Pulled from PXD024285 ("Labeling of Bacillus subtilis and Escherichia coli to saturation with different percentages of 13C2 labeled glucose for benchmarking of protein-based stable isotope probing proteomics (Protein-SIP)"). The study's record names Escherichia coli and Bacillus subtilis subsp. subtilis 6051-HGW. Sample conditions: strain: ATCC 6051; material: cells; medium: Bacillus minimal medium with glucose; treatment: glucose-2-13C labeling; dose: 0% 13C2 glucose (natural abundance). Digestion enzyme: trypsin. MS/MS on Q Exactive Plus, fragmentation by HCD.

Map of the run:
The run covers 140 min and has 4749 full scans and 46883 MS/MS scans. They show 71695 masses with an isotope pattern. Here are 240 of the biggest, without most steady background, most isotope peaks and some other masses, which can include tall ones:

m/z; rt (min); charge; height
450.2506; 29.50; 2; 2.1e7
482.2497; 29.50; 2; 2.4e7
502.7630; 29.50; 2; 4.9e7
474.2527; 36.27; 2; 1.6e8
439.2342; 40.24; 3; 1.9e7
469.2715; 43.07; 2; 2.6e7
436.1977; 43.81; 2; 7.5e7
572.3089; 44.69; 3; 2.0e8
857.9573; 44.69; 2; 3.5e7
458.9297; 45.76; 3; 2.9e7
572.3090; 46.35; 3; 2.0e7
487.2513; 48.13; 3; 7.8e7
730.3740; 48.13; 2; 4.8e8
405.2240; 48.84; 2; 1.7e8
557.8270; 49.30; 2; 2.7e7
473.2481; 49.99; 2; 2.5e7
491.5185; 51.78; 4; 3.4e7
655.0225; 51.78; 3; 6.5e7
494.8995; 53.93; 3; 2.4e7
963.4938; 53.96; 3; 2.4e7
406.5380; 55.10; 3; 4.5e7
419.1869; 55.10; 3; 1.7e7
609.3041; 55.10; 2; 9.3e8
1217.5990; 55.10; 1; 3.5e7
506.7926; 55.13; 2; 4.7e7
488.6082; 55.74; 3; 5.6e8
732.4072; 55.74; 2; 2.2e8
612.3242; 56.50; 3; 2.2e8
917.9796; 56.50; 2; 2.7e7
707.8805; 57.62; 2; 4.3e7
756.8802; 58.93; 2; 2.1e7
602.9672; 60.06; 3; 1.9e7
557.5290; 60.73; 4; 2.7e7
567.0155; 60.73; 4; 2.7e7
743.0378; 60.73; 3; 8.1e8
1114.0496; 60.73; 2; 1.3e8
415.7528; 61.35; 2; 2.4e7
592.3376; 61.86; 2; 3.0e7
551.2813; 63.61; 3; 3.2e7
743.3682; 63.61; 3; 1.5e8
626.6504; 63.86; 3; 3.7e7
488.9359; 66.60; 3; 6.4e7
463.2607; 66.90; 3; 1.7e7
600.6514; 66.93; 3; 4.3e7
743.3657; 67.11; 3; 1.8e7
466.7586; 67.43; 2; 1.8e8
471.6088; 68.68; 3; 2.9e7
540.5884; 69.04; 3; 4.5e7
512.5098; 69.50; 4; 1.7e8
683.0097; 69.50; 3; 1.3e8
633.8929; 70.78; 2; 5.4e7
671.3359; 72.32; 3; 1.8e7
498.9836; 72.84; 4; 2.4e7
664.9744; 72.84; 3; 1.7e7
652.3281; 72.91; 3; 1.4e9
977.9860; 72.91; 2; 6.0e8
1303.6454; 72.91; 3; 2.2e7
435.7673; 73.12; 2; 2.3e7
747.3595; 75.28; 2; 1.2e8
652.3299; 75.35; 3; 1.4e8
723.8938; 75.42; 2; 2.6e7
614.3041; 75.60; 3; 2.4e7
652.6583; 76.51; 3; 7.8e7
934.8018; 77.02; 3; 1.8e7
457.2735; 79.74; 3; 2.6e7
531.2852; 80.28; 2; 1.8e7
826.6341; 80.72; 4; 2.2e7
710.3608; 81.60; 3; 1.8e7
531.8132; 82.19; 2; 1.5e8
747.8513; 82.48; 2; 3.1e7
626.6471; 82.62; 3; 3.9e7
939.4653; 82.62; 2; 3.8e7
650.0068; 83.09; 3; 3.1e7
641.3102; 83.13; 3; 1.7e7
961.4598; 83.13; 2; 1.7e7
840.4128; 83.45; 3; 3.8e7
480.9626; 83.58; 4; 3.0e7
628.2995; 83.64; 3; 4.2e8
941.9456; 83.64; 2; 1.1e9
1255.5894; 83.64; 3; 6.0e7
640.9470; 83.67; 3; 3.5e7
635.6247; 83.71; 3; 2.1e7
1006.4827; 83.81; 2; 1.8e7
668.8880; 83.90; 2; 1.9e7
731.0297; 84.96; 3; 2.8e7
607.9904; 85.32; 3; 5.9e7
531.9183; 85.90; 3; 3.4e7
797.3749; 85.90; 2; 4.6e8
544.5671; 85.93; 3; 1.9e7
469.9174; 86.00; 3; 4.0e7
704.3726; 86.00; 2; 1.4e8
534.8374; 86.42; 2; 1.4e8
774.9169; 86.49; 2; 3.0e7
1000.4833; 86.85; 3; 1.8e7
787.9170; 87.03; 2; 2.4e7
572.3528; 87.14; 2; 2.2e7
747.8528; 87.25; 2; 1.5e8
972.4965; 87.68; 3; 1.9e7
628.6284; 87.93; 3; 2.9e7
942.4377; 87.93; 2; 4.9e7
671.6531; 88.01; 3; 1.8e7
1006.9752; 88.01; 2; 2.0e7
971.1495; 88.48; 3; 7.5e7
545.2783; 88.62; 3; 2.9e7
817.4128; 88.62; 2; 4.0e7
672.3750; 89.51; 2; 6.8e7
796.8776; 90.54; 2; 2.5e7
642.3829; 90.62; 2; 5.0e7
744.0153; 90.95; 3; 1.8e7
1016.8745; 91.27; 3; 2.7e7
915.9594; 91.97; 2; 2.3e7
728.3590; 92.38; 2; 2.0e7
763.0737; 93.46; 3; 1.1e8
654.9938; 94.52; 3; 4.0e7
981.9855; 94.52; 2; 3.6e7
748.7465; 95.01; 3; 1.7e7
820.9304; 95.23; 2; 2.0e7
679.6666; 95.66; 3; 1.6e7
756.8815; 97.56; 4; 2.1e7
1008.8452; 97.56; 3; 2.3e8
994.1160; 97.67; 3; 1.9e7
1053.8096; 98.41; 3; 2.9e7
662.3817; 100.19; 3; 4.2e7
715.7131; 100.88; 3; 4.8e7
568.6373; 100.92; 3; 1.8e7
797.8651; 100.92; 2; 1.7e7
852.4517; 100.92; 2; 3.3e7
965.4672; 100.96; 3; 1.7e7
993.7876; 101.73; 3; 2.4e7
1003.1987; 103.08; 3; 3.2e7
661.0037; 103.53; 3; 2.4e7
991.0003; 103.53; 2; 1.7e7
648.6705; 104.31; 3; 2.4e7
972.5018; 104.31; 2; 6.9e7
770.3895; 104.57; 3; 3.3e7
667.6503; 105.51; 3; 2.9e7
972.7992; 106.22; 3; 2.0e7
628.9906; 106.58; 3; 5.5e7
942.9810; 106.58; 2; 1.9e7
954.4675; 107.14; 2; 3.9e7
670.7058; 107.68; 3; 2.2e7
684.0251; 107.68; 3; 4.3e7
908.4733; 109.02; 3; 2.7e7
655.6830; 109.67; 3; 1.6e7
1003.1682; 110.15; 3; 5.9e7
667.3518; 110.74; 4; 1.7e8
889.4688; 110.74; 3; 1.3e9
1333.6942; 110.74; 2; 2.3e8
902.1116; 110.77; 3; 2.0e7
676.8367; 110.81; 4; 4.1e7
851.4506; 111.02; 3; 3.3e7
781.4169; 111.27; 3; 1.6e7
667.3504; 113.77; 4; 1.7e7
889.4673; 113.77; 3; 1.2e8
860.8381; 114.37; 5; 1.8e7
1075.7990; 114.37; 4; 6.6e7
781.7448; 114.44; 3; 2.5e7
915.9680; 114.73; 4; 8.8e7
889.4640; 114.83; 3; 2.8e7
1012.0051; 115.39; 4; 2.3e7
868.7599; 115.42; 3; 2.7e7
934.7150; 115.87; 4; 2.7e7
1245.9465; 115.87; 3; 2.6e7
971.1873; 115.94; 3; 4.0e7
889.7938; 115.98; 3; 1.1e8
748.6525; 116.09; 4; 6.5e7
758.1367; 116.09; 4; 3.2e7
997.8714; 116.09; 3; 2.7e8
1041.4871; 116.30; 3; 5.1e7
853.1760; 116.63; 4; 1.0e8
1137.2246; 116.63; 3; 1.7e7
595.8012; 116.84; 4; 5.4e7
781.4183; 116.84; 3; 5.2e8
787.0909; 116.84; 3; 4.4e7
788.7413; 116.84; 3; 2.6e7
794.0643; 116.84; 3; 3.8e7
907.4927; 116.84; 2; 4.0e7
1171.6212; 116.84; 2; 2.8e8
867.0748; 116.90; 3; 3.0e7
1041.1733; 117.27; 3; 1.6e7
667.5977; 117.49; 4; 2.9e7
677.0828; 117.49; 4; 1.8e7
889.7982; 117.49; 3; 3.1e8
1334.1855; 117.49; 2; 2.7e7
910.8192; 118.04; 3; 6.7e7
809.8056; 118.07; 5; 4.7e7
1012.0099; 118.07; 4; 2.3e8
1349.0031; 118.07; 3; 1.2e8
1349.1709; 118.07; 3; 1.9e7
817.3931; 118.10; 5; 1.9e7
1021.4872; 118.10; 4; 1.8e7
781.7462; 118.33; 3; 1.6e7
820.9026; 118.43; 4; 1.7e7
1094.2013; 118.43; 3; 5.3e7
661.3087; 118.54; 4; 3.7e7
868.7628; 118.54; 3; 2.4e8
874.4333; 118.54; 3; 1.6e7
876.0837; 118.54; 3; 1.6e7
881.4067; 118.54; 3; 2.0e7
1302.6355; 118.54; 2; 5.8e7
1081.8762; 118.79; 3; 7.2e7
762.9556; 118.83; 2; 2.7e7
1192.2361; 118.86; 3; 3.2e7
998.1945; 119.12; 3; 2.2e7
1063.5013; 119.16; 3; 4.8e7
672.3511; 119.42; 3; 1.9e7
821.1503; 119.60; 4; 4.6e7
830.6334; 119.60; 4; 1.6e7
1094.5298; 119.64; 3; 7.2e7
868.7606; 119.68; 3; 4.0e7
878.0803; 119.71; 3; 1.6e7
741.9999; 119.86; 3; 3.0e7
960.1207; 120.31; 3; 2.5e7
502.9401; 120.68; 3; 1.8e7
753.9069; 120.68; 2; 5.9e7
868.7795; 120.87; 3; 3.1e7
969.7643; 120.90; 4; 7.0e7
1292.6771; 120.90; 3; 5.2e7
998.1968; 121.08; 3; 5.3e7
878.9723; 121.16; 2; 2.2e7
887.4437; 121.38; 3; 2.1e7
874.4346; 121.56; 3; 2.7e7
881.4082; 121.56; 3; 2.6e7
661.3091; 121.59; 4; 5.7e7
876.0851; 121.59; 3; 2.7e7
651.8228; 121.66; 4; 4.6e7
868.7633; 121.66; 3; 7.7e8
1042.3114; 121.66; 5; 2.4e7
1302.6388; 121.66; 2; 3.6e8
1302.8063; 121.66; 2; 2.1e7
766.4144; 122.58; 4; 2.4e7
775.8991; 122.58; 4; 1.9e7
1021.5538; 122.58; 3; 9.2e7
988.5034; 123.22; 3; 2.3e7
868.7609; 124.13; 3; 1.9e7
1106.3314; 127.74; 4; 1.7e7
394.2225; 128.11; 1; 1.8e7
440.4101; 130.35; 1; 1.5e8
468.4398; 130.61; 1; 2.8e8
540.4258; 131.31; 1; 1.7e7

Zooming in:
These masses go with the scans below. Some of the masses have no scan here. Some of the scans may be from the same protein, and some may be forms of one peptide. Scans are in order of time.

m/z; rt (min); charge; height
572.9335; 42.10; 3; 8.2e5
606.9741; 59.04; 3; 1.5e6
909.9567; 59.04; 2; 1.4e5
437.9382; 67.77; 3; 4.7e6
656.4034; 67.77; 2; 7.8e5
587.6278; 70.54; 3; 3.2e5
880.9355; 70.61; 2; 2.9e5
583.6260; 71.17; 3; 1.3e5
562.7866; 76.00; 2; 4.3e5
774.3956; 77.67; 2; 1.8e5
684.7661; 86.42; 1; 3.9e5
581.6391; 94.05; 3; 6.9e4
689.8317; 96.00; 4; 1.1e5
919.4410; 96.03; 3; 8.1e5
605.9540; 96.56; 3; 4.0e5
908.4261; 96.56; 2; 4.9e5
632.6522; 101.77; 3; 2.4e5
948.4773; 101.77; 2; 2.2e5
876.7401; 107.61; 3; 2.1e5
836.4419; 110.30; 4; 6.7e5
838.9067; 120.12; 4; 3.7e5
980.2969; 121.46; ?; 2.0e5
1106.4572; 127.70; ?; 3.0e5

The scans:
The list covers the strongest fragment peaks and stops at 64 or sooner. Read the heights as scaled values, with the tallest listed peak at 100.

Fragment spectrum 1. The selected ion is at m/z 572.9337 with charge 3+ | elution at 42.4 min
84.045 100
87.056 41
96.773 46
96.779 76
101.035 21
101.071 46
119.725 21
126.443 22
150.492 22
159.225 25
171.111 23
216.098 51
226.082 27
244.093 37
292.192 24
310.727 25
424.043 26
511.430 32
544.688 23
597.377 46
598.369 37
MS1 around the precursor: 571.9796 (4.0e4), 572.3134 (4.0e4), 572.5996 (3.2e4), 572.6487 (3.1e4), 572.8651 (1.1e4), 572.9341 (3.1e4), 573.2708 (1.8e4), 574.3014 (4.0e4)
Labelled peaks: nothing assigned
Putative peptide: unidentified

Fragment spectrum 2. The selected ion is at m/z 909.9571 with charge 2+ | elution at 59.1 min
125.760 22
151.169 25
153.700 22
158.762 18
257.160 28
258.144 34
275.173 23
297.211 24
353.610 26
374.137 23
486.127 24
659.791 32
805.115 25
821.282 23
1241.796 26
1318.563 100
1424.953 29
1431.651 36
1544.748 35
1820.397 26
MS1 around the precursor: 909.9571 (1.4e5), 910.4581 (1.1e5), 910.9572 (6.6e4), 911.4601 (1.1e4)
Labelled peaks:
- 275.173: y2 +QK
- 1318.563: b12
- 659.791: b12++
- 1431.651: b13 +I
- 1544.748: b14 +L
- 257.160: y2-H2O
- 258.144: y2-NH3
Putative peptide: GATTVERDTEEEILQK
Assignment confidence: low, 60%
Next best: none found

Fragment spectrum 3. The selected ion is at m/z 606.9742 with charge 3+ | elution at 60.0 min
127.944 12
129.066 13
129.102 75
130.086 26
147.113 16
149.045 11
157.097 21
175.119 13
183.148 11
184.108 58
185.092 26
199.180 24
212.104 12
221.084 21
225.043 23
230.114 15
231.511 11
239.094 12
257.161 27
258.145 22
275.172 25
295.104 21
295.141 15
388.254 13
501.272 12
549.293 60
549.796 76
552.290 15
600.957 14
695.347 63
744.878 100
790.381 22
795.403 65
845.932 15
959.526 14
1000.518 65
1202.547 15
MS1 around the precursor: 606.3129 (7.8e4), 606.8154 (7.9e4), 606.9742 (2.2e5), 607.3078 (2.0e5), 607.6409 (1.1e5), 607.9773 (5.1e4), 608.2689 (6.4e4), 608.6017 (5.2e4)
Labelled peaks:
- 147.113: y1 +K
- 275.172: y2 +Q
- 388.254: y3 +L
- 695.347: y11++
- 744.878: y12++ +V
- 795.403: y13++ +T
- 845.932: y14++ +T
- 129.066: b2 +GA
- 230.114: b3 +T
- 129.102: y1-H2O
- 130.086: y1-NH3
- 257.161: y2-H2O
- 258.145: y2-NH3
- 212.104: b3-H2O
Putative peptide: GATTVERDTEEEILQK
Assignment confidence: fairly high, 90%
Next best: none found

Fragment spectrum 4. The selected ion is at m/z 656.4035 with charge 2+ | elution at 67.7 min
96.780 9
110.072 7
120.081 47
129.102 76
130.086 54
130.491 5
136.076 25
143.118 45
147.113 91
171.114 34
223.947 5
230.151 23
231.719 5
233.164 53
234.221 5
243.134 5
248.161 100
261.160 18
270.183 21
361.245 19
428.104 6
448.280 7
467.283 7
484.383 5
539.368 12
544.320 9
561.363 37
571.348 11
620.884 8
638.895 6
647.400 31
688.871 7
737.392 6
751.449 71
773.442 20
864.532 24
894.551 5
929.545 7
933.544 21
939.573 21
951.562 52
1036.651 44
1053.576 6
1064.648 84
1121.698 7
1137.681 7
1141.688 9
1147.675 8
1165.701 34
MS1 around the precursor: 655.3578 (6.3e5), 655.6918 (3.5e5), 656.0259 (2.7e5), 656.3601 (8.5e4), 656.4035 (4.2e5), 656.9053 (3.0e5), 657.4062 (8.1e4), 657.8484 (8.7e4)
Labelled peaks:
- 147.113: y1 +K
- 248.161: y2 +T
- 361.245: y3 +L
- 448.280: y4 +S
- 561.363: y5 +L
- 773.442: y7 +PD
- 929.545: y8 +R
- 1141.688: y10 +VL
- 571.348: y10++
- 620.884: y11++ +V
- 171.114: b2 +AV
- 270.183: b3 +V
- 539.368: b5 +LR
- 751.449: b7 +PD
- 864.532: b8 +L
- 951.562: b9 +S
- 1064.648: b10 +L
- 1165.701: b11 +T
- 129.102: y1-H2O
- 130.086: y1-NH3
- 230.151: y2-H2O
- 933.544: b9-H2O
- 467.283: b9-H2O++
- 1147.675: b11-H2O
- 143.118: a2
- 1036.651: a10
- 647.400: precursor-H2O++
Putative peptide: AVVLRPDLSLTK
Assignment confidence: high, 99%
Next best: none found

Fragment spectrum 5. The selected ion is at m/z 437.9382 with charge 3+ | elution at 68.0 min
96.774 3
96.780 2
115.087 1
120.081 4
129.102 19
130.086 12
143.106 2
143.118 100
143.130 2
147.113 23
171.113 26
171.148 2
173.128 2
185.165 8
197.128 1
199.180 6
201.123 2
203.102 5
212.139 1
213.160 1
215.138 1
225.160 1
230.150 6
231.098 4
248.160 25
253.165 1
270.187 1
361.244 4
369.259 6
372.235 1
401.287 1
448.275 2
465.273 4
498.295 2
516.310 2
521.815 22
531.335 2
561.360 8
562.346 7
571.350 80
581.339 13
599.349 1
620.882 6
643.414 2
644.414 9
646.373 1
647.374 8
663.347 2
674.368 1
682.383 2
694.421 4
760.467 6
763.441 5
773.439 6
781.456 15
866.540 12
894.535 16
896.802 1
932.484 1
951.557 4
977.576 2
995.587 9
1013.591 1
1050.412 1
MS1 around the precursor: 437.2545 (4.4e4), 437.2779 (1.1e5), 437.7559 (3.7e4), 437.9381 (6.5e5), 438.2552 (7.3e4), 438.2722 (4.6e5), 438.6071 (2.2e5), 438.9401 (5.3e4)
The same neutral mass as scan 4, in a different charge state and at about the same time. The peaks in common include that scan's y1, y2, y3, y4, y5, y7, y10++ and y11++.
Labelled peaks:
- 147.113: y1 +K
- 248.160: y2 +T
- 361.244: y3 +L
- 448.275: y4 +S
- 561.360: y5 +L
- 773.439: y7 +PD
- 465.273: y8++ +R
- 521.815: y9++ +L
- 571.350: y10++ +V
- 620.882: y11++ +V
- 171.113: b2 +AV
- 951.557: b9
- 129.102: y1-H2O
- 130.086: y1-NH3
- 230.150: y2-H2O
- 562.346: y10-H2O++
- 143.118: a2
- 173.128: LS-CO internal
- 185.165: VL-CO internal
- 197.128: LT-H2O internal
- 201.123: LS internal
- 213.160: VL internal
- 215.138: LT internal
- 369.259: VLR internal
Putative peptide: AVVLRPDLSLTK
Assignment confidence: high, 99%
Next best: none found

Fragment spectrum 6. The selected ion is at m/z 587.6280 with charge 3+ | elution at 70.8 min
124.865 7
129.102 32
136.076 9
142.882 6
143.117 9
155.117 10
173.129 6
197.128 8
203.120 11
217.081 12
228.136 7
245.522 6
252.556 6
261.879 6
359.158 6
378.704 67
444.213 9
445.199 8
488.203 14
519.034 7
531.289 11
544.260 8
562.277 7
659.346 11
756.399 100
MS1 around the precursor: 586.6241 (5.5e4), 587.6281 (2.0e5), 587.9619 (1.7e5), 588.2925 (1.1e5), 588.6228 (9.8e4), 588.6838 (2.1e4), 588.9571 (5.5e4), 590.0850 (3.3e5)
Labelled peaks:
- 531.289: y4
- 659.346: y5 +Q
- 756.399: y6 +P
- 378.704: y6++
- 562.277: b5
- 445.199: b4-H2O
- 544.260: b5-H2O
- 203.120: a2
- 197.128: VP internal
- 217.081: TD internal
- 228.136: VQ internal
Putative peptide: VMMTVQTDVPQDQIR
Assignment confidence: fairly high, 90%
Next best: none found

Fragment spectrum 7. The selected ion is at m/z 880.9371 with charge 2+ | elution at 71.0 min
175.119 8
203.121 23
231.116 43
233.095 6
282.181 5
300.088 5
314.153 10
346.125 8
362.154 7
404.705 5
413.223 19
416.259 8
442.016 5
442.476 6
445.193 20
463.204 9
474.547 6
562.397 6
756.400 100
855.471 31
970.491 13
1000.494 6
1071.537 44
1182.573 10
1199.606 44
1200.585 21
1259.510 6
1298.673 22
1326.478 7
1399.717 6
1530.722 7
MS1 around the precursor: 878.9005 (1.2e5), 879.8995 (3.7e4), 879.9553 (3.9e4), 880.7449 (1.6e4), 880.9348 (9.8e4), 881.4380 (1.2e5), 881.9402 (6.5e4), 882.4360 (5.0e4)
Labelled peaks:
- 175.119: y1 +R
- 416.259: y3 +QI
- 756.400: y6 +PQD
- 855.471: y7 +V
- 970.491: y8 +D
- 1071.537: y9 +T
- 1199.606: y10 +Q
- 1298.673: y11 +V
- 1399.717: y12 +T
- 231.116: b2 +VM
- 362.154: b3 +M
- 463.204: b4 +T
- 1182.573: y10-NH3
- 445.193: b4-H2O
- 203.121: a2
- 233.095: MT internal
Putative peptide: VMMTVQTDVPQDQIR
Assignment confidence: high, 99%
Next best: none found

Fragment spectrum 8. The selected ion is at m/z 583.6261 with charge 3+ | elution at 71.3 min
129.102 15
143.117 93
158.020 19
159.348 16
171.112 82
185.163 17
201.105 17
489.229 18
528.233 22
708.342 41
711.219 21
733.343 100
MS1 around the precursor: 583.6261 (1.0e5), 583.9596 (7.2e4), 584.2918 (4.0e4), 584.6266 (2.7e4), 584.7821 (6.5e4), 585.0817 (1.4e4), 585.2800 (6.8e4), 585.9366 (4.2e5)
Labelled peaks:
- 708.342: y6
- 489.229: y13+++
- 171.112: b2 +AV
- 733.343: b14++
- 129.102: y1-H2O
- 143.117: a2
- 528.233: PSLDD internal
Putative peptide: AVLPSLDDMVSAEHHK
Assignment confidence: low, 60%
Next best: none found

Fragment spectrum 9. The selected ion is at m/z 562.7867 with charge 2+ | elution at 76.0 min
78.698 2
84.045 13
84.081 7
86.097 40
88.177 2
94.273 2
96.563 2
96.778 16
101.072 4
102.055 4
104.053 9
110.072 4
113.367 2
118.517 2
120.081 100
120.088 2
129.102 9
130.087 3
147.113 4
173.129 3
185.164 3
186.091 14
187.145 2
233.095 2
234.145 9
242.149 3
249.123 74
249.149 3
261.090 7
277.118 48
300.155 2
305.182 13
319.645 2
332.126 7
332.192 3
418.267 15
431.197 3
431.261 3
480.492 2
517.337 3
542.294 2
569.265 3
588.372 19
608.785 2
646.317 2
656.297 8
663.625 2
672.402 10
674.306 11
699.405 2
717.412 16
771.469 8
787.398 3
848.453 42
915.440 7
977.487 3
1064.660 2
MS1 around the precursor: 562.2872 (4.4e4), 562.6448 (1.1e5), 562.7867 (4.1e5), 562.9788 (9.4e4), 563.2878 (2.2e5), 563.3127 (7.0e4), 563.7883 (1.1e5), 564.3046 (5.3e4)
Labelled peaks:
- 147.113: y1 +K
- 234.145: y2 +S
- 305.182: y3 +A
- 418.267: y4 +L
- 517.337: y5 +V
- 588.372: y6 +A
- 717.412: y7 +E
- 848.453: y8 +M
- 977.487: y9 +E
- 277.118: b2 +FE
- 129.102: y1-H2O
- 130.087: y1-NH3
- 699.405: y7-H2O
- 249.123: a2
- 233.095: EM-CO internal
- 261.090: EM internal
- 300.155: EAV internal
- 332.126: MEA internal
- 431.197: MEAV internal
- 84.045: E-H2O immonium
- 84.081: K-NH3 immonium
- 86.097: L/I immonium
- 102.055: E immonium
- 104.053: M immonium
- 120.081: F immonium
Putative peptide: FEMEAVLASK
Assignment confidence: high, 99%
Next best: none found

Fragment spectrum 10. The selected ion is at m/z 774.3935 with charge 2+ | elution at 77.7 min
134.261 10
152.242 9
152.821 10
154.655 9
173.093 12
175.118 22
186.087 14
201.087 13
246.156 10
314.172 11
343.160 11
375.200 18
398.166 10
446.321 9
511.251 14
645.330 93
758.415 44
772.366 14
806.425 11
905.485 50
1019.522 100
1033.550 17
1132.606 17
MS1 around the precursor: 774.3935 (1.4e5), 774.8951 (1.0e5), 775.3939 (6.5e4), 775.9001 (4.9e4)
Labelled peaks:
- 175.118: y1 +R
- 246.156: y2 +A
- 375.200: y3 +E
- 645.330: y6 +GNV
- 758.415: y7 +I
- 905.485: y8 +F
- 1019.522: y9 +N
- 1132.606: y10 +I
- 398.166: b4-H2O
- 511.251: b5-H2O
- 772.366: b7-H2O
- 173.093: TA internal
- 186.087: AN internal
- 201.087: EA internal
- 343.160: NVE internal
Putative peptide: ETANINFIGNVEAR
Assignment confidence: high, 99%
Next best: none found

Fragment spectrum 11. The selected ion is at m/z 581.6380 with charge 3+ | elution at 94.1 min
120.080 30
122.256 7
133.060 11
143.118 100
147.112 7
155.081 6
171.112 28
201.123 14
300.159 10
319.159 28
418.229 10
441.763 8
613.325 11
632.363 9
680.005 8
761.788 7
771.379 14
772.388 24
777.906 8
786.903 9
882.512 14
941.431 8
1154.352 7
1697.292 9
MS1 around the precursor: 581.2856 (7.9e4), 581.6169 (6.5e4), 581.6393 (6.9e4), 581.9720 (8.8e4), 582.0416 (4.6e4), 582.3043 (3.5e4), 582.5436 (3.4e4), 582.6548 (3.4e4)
Labelled peaks:
- 147.112: y1 +K
- 319.159: y3 +GD
- 418.229: y4 +V
- 632.363: y6 +TL
- 882.512: y8 +HI
- 441.763: y8++
- 613.325: y11++ +DDL
- 786.903: y14++ +EAF
- 171.112: b2 +GI
- 300.159: b3 +E
- 777.906: y14-H2O++
- 143.118: a2
- 120.080: F immonium
Putative peptide: GIEAFDDLHITLVGDK
Assignment confidence: high, 99%
Next best: none found

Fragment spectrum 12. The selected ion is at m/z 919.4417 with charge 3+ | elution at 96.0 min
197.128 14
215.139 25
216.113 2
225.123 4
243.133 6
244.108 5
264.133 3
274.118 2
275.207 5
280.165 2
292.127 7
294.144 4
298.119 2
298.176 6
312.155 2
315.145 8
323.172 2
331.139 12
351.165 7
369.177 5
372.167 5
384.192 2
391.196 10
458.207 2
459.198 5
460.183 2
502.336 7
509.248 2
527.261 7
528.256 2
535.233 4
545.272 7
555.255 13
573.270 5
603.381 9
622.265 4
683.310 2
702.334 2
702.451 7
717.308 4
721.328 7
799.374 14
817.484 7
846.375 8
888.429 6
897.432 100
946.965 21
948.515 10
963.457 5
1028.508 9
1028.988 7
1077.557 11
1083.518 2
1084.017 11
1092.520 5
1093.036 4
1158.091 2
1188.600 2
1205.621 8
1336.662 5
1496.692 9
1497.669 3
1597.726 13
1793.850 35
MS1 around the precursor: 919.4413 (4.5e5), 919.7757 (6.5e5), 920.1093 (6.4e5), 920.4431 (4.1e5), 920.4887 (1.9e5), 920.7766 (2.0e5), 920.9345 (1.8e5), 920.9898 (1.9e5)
Labelled peaks:
- 275.207: y2 +KK
- 502.336: y5 +GGL
- 603.381: y6 +T
- 702.451: y7 +V
- 817.484: y8 +D
- 948.515: y9 +M
- 1077.557: y10 +E
- 1205.621: y11 +Q
- 1336.662: y12 +M
- 1496.692: y13 +C[Carbamidomethyl]
- 1597.726: y14 +T
- 799.374: y14++
- 1793.850: y16 +PV
- 897.432: y16++
- 946.965: y17++ +V
- 1028.508: y18++ +Y
- 1092.520: y19++ +Q
- 243.133: b2 +EL
- 573.270: b5 +SGW
- 963.457: b8 +QYV
- 1188.600: y11-NH3
- 888.429: y16-H2O++
- 1083.518: y19-H2O++
- 1084.017: y19-NH3++
- 225.123: b2-H2O
- 312.155: b3-H2O
- 369.177: b4-H2O
- 555.255: b5-H2O
- 683.310: b6-H2O
- 846.375: b7-H2O
- 215.139: a2
- 545.272: a5
- 197.128: VP internal
- 216.113: GW-CO internal
- 244.108: GW internal
- 264.133: QY-CO internal
- 280.165: PVT-H2O internal
- 292.127: QY internal
- 298.176: PVT internal
- 315.145: WQ internal
- 331.139: SGW internal
- 372.167: GWQ internal
- 391.196: QYV internal
- 458.207: PVTC[Carbamidomethyl] internal
- 459.198: SGWQ internal
- 535.233: GWQY internal
- 717.308: PVTC[Carbamidomethyl]MQ internal
Putative peptide: ELSGWQYVPVTC[Carbamidomethyl]MQEMDVTGGLKK
Assignment confidence: high, 99%
Next best: none found

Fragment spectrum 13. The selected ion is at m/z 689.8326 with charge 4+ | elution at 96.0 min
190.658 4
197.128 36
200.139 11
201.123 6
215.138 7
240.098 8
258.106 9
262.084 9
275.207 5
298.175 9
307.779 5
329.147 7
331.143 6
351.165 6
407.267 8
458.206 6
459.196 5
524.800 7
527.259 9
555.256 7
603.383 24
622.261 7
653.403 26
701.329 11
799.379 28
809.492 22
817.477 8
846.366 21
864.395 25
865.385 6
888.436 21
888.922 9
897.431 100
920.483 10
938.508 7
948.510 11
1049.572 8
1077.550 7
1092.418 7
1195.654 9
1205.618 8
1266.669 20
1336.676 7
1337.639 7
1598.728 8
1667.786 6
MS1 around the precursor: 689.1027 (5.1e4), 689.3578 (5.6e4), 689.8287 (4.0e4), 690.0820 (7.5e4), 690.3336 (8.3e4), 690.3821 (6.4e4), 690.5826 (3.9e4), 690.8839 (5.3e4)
Same neutral mass as scan 12, in a different charge state and at about the same time. Shared peaks include scan 12's y6, y8, y9, y10, y11, y12, y14++ and y16++.
Labelled peaks:
- 275.207: y2 +KK
- 603.383: y6
- 817.477: y8 +DV
- 948.510: y9 +M
- 1077.550: y10 +E
- 1205.618: y11 +Q
- 1336.676: y12 +M
- 799.379: y14++ +TC[Carbamidomethyl]
- 897.431: y16++ +PV
- 701.329: b6
- 864.395: b7 +Y
- 888.436: y16-H2O++
- 888.922: y16-NH3++
- 555.256: b5-H2O
- 846.366: b7-H2O
- 215.138: a2
- 197.128: VP internal
- 201.123: LS internal
- 240.098: QE-H2O internal
- 258.106: QE internal
- 262.084: TC[Carbamidomethyl] internal
- 298.175: PVT internal
- 458.206: PVTC[Carbamidomethyl] internal
- 459.196: SGWQ internal
Putative peptide: ELSGWQYVPVTC[Carbamidomethyl]MQEMDVTGGLKK
Assignment confidence: fairly high, 90%
Next best: none found
Likely co-fragmented peptide: IAEQEGVFVFLK [z=2] - y3 407.267, y5 653.403, y7 809.492, y11 1266.669

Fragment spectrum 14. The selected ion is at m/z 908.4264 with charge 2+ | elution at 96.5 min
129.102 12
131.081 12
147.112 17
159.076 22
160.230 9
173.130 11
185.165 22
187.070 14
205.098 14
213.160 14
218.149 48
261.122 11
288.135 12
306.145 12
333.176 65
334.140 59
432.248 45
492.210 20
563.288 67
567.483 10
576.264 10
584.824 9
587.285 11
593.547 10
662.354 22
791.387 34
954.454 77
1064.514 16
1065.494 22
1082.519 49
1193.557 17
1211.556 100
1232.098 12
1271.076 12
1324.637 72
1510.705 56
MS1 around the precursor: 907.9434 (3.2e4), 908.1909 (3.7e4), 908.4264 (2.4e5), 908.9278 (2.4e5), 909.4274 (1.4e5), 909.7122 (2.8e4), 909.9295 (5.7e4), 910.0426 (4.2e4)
Labelled peaks:
- 147.112: y1 +K
- 218.149: y2 +A
- 333.176: y3 +D
- 432.248: y4 +V
- 563.288: y5 +M
- 662.354: y6 +V
- 791.387: y7 +E
- 954.454: y8 +Y
- 1082.519: y9 +Q
- 1211.556: y10 +E
- 1324.637: y11 +L
- 1510.705: y13 +GE
- 159.076: b2 +SA
- 306.145: b3 +F
- 492.210: b5 +GE
- 129.102: y1-H2O
- 1064.514: y9-H2O
- 1065.494: y9-NH3
- 1193.557: y10-H2O
- 288.135: b3-H2O
- 587.285: b6-H2O
- 131.081: a2
- 187.070: GE internal
- 205.098: FG internal
- 334.140: FGE internal
Putative peptide: SAFGELEQYEVMVDAK
Assignment confidence: high, 99%
Next best: none found

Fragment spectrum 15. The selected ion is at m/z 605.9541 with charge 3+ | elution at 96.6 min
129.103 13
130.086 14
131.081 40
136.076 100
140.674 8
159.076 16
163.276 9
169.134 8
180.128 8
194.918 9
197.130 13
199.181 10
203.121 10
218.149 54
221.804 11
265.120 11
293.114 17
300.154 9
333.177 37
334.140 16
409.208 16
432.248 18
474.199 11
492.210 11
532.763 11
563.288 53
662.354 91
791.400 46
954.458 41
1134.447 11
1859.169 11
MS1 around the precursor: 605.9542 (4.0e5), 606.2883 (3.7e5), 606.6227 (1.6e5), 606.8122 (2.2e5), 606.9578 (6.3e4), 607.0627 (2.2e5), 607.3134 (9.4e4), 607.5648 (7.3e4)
The same neutral mass as scan 14, in a different charge state and at about the same time. Shared peaks include that scan's b5, y2, y3, y4, y5, y6, y7 and y8.
Labelled peaks:
- 218.149: y2 +AK
- 333.177: y3 +D
- 432.248: y4 +V
- 563.288: y5 +M
- 662.354: y6 +V
- 791.400: y7 +E
- 954.458: y8 +Y
- 159.076: b2 +SA
- 492.210: b5 +FGE
- 129.103: y1-H2O
- 130.086: y1-NH3
- 532.763: y9-H2O++
- 474.199: b5-H2O
- 131.081: a2
- 265.120: YE-CO internal
- 293.114: YE internal
- 300.154: GEL internal
- 334.140: FGE internal
- 136.076: Y immonium
Putative peptide: SAFGELEQYEVMVDAK
Assignment confidence: high, 99%
Next best: none found

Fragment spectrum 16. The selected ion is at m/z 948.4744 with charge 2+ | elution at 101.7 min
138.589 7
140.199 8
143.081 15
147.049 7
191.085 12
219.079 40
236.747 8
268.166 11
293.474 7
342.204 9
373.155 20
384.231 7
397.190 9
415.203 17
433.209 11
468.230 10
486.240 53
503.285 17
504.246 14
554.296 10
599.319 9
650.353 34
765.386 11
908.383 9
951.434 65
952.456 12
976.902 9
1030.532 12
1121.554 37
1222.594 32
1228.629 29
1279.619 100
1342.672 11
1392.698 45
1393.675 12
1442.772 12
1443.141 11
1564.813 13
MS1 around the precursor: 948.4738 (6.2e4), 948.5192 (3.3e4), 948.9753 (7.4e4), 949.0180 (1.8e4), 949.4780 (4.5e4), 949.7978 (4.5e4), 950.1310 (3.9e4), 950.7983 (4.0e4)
Labelled peaks:
- 503.285: y4
- 650.353: y5 +F
- 765.386: y6 +D
- 951.434: y8 +GE
- 1121.554: y10 +GI
- 1222.594: y11 +T
- 1279.619: y12 +G
- 1392.698: y13 +L
- 1564.813: y15 +TA
- 219.079: b2 +SM
- 433.209: b4 +IT
- 504.246: b5 +A
- 1393.675: b14
- 415.203: b4-H2O
- 486.240: b5-H2O
- 599.319: b6-H2O
- 191.085: a2
Putative peptide: SMITALGTGIGEDFNLEK
Assignment confidence: high, 99%
Next best: none found

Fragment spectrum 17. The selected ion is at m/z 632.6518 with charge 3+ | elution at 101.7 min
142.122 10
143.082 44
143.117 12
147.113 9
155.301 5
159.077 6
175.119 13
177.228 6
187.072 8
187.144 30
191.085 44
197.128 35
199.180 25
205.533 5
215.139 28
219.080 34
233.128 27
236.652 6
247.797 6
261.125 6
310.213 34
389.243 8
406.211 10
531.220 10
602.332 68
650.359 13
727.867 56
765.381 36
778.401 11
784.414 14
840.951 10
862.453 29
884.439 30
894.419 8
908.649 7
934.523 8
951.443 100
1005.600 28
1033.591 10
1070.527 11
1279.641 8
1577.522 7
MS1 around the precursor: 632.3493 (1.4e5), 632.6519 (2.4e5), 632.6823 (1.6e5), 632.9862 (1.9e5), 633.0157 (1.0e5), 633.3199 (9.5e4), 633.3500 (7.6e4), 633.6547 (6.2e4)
Same neutral mass as scan 16, in a different charge state and at about the same time. The peaks in common include that scan's b2, y5, y6, y8 and y12.
Labelled peaks:
- 147.113: y1 +K
- 389.243: y3 +LE
- 650.359: y5 +FN
- 765.381: y6 +D
- 894.419: y7 +E
- 951.443: y8 +G
- 1279.641: y12
- 219.080: b2 +SM
- 191.085: a2
Putative peptide: SMITALGTGIGEDFNLEK
Assignment confidence: fairly high, 90%
Next best: none found

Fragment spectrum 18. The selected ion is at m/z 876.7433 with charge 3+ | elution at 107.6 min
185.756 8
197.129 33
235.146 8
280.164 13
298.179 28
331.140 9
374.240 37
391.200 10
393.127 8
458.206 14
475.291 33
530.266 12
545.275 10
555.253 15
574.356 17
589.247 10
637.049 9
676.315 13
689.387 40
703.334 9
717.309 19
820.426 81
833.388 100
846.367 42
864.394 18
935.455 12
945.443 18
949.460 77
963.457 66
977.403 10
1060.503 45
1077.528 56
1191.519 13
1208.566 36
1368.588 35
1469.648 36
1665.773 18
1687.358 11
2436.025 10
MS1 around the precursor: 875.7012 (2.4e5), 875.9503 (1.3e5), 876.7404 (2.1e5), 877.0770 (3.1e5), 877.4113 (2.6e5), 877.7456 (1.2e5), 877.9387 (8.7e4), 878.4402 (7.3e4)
Compared with scan 13, this peptide measures about 128.09 Da lighter. Recurring here: scan 13's b7. Shifted by that mass: scan 13's y6 to 475.291 (y5 here), y8 to 689.387 (y7 here), y9 to 820.426 (y8 here), y10 to 949.460 (y9 here), y11 to 1077.528 (y10 here).
Labelled peaks:
- 374.240: y4
- 475.291: y5 +T
- 574.356: y6 +V
- 689.387: y7 +D
- 820.426: y8 +M
- 949.460: y9 +E
- 1077.528: y10 +Q
- 1208.566: y11 +M
- 1368.588: y12 +C[Carbamidomethyl]
- 1469.648: y13 +T
- 1665.773: y15 +PV
- 833.388: y15++
- 864.394: b7
- 963.457: b8 +V
- 1060.503: b9 +P
- 530.266: y10-H2O++
- 555.253: b5-H2O
- 945.443: b8-H2O
- 197.129: VP internal
- 280.164: PVT-H2O internal
- 298.179: PVT internal
- 331.140: SGW internal
- 391.200: QYV internal
- 393.127: TC[Carbamidomethyl]M internal
- 458.206: PVTC[Carbamidomethyl] internal
- 589.247: PVTC[Carbamidomethyl]M internal
- 717.309: PVTC[Carbamidomethyl]MQ internal
Putative peptide: ELSGWQYVPVTC[Carbamidomethyl]MQEMDVTGGLK
Assignment confidence: high, 99%
Next best: none found

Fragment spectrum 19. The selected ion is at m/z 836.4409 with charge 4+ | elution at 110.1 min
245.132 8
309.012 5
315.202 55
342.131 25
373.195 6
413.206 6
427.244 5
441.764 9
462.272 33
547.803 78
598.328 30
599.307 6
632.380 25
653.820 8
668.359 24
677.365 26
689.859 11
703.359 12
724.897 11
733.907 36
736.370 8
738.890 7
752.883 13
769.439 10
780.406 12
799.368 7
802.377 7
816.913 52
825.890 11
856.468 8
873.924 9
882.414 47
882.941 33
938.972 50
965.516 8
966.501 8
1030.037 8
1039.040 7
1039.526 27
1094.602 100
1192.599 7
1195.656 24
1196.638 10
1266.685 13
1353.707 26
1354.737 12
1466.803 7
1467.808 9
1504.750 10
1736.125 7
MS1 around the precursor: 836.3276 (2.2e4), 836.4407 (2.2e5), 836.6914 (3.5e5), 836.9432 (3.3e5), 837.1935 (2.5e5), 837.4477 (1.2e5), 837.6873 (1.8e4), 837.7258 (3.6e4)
Labelled peaks:
- 315.202: y3 +PAK
- 462.272: y4 +F
- 632.380: y6 +AV
- 769.439: y7 +H
- 441.764: y8++ +L
- 1094.602: y10 +PD
- 547.803: y10++
- 1195.656: y11 +T
- 598.328: y11++
- 1266.685: y12 +A
- 1353.707: y13 +S
- 677.365: y13++
- 1466.803: y14 +L
- 733.907: y14++
- 1039.526: y28+++
- 599.307: b5
- 736.370: b6 +H
- 965.516: b8 +TK
- 653.820: b11++ +PED
- 703.359: b12++ +V
- 1504.750: b13 +V
- 752.883: b13++
- 816.913: b14++ +Q
- 938.972: b16++ +ML
- 1039.040: b18++ +LS
- 668.359: y13-H2O++
- 724.897: y14-H2O++
- 873.924: b15-NH3++
- 1030.037: b18-H2O++
- 245.132: ML internal
- 342.131: PED internal
- 1467.808: y14 isotope
Putative peptide: IIEENHTKPEDVVQMLLSATPDLHAVFPAK
Assignment confidence: high, 99%
Next best: none found

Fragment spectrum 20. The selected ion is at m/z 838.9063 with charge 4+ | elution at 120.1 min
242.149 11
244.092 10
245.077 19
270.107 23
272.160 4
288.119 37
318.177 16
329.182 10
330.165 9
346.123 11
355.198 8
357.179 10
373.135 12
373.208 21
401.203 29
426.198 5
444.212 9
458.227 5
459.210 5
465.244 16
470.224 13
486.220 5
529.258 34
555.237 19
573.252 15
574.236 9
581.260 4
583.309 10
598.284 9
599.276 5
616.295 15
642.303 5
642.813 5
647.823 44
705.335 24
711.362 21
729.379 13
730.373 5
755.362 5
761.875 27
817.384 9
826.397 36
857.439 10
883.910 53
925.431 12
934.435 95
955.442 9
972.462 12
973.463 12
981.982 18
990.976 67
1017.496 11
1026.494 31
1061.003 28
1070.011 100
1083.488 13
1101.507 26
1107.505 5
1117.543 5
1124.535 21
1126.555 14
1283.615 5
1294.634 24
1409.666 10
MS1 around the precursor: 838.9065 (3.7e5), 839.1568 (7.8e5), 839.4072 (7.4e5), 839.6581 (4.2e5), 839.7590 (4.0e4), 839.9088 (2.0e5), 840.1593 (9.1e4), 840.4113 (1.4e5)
Labelled peaks: nothing assigned
Putative peptide: unidentified

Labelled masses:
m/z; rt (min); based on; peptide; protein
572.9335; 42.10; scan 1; no label; -
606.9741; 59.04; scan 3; GATTVERDTEEEILQK; aroH
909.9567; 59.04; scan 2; GATTVERDTEEEILQK (uncertain); aroH, if the peptide is right
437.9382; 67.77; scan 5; AVVLRPDLSLTK; a variant or close relative of aroH
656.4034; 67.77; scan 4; AVVLRPDLSLTK; a variant or close relative of aroH
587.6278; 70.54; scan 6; VMMTVQTDVPQDQIR; aroH
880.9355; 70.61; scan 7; VMMTVQTDVPQDQIR; aroH
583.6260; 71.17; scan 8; AVLPSLDDMVSAEHHK (uncertain); yloV, if the peptide is right
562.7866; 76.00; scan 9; FEMEAVLASK; ykuU
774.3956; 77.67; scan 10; ETANINFIGNVEAR; plsX
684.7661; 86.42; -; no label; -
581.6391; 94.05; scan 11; GIEAFDDLHITLVGDK; plsX
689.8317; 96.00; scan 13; ELSGWQYVPVTC[Carbamidomethyl]MQEMDVTGGLKK; aroH
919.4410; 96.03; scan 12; ELSGWQYVPVTC[Carbamidomethyl]MQEMDVTGGLKK; aroH
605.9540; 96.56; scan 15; SAFGELEQYEVMVDAK; ytzB
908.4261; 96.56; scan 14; SAFGELEQYEVMVDAK; ytzB
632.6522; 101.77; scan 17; SMITALGTGIGEDFNLEK; gyrB
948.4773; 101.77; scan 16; SMITALGTGIGEDFNLEK; gyrB
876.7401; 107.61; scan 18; ELSGWQYVPVTC[Carbamidomethyl]MQEMDVTGGLK; aroH
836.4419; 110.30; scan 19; IIEENHTKPEDVVQMLLSATPDLHAVFPAK; aroH
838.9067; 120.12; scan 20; no label; -
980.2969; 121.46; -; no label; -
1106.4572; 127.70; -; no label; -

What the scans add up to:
- Scans 3, 4, 5, 6, 7, 12, 13, 18 and 19: 6 peptides of Chorismate mutase AroH (aroH, P19080) or of its close relatives. Scan 2 may belong here too.
- Scans 10 and 11: 2 peptides of Phosphate acyltransferase (plsX, P71018). These scans cover residues 24-39 and 198-211 of its 333 residues.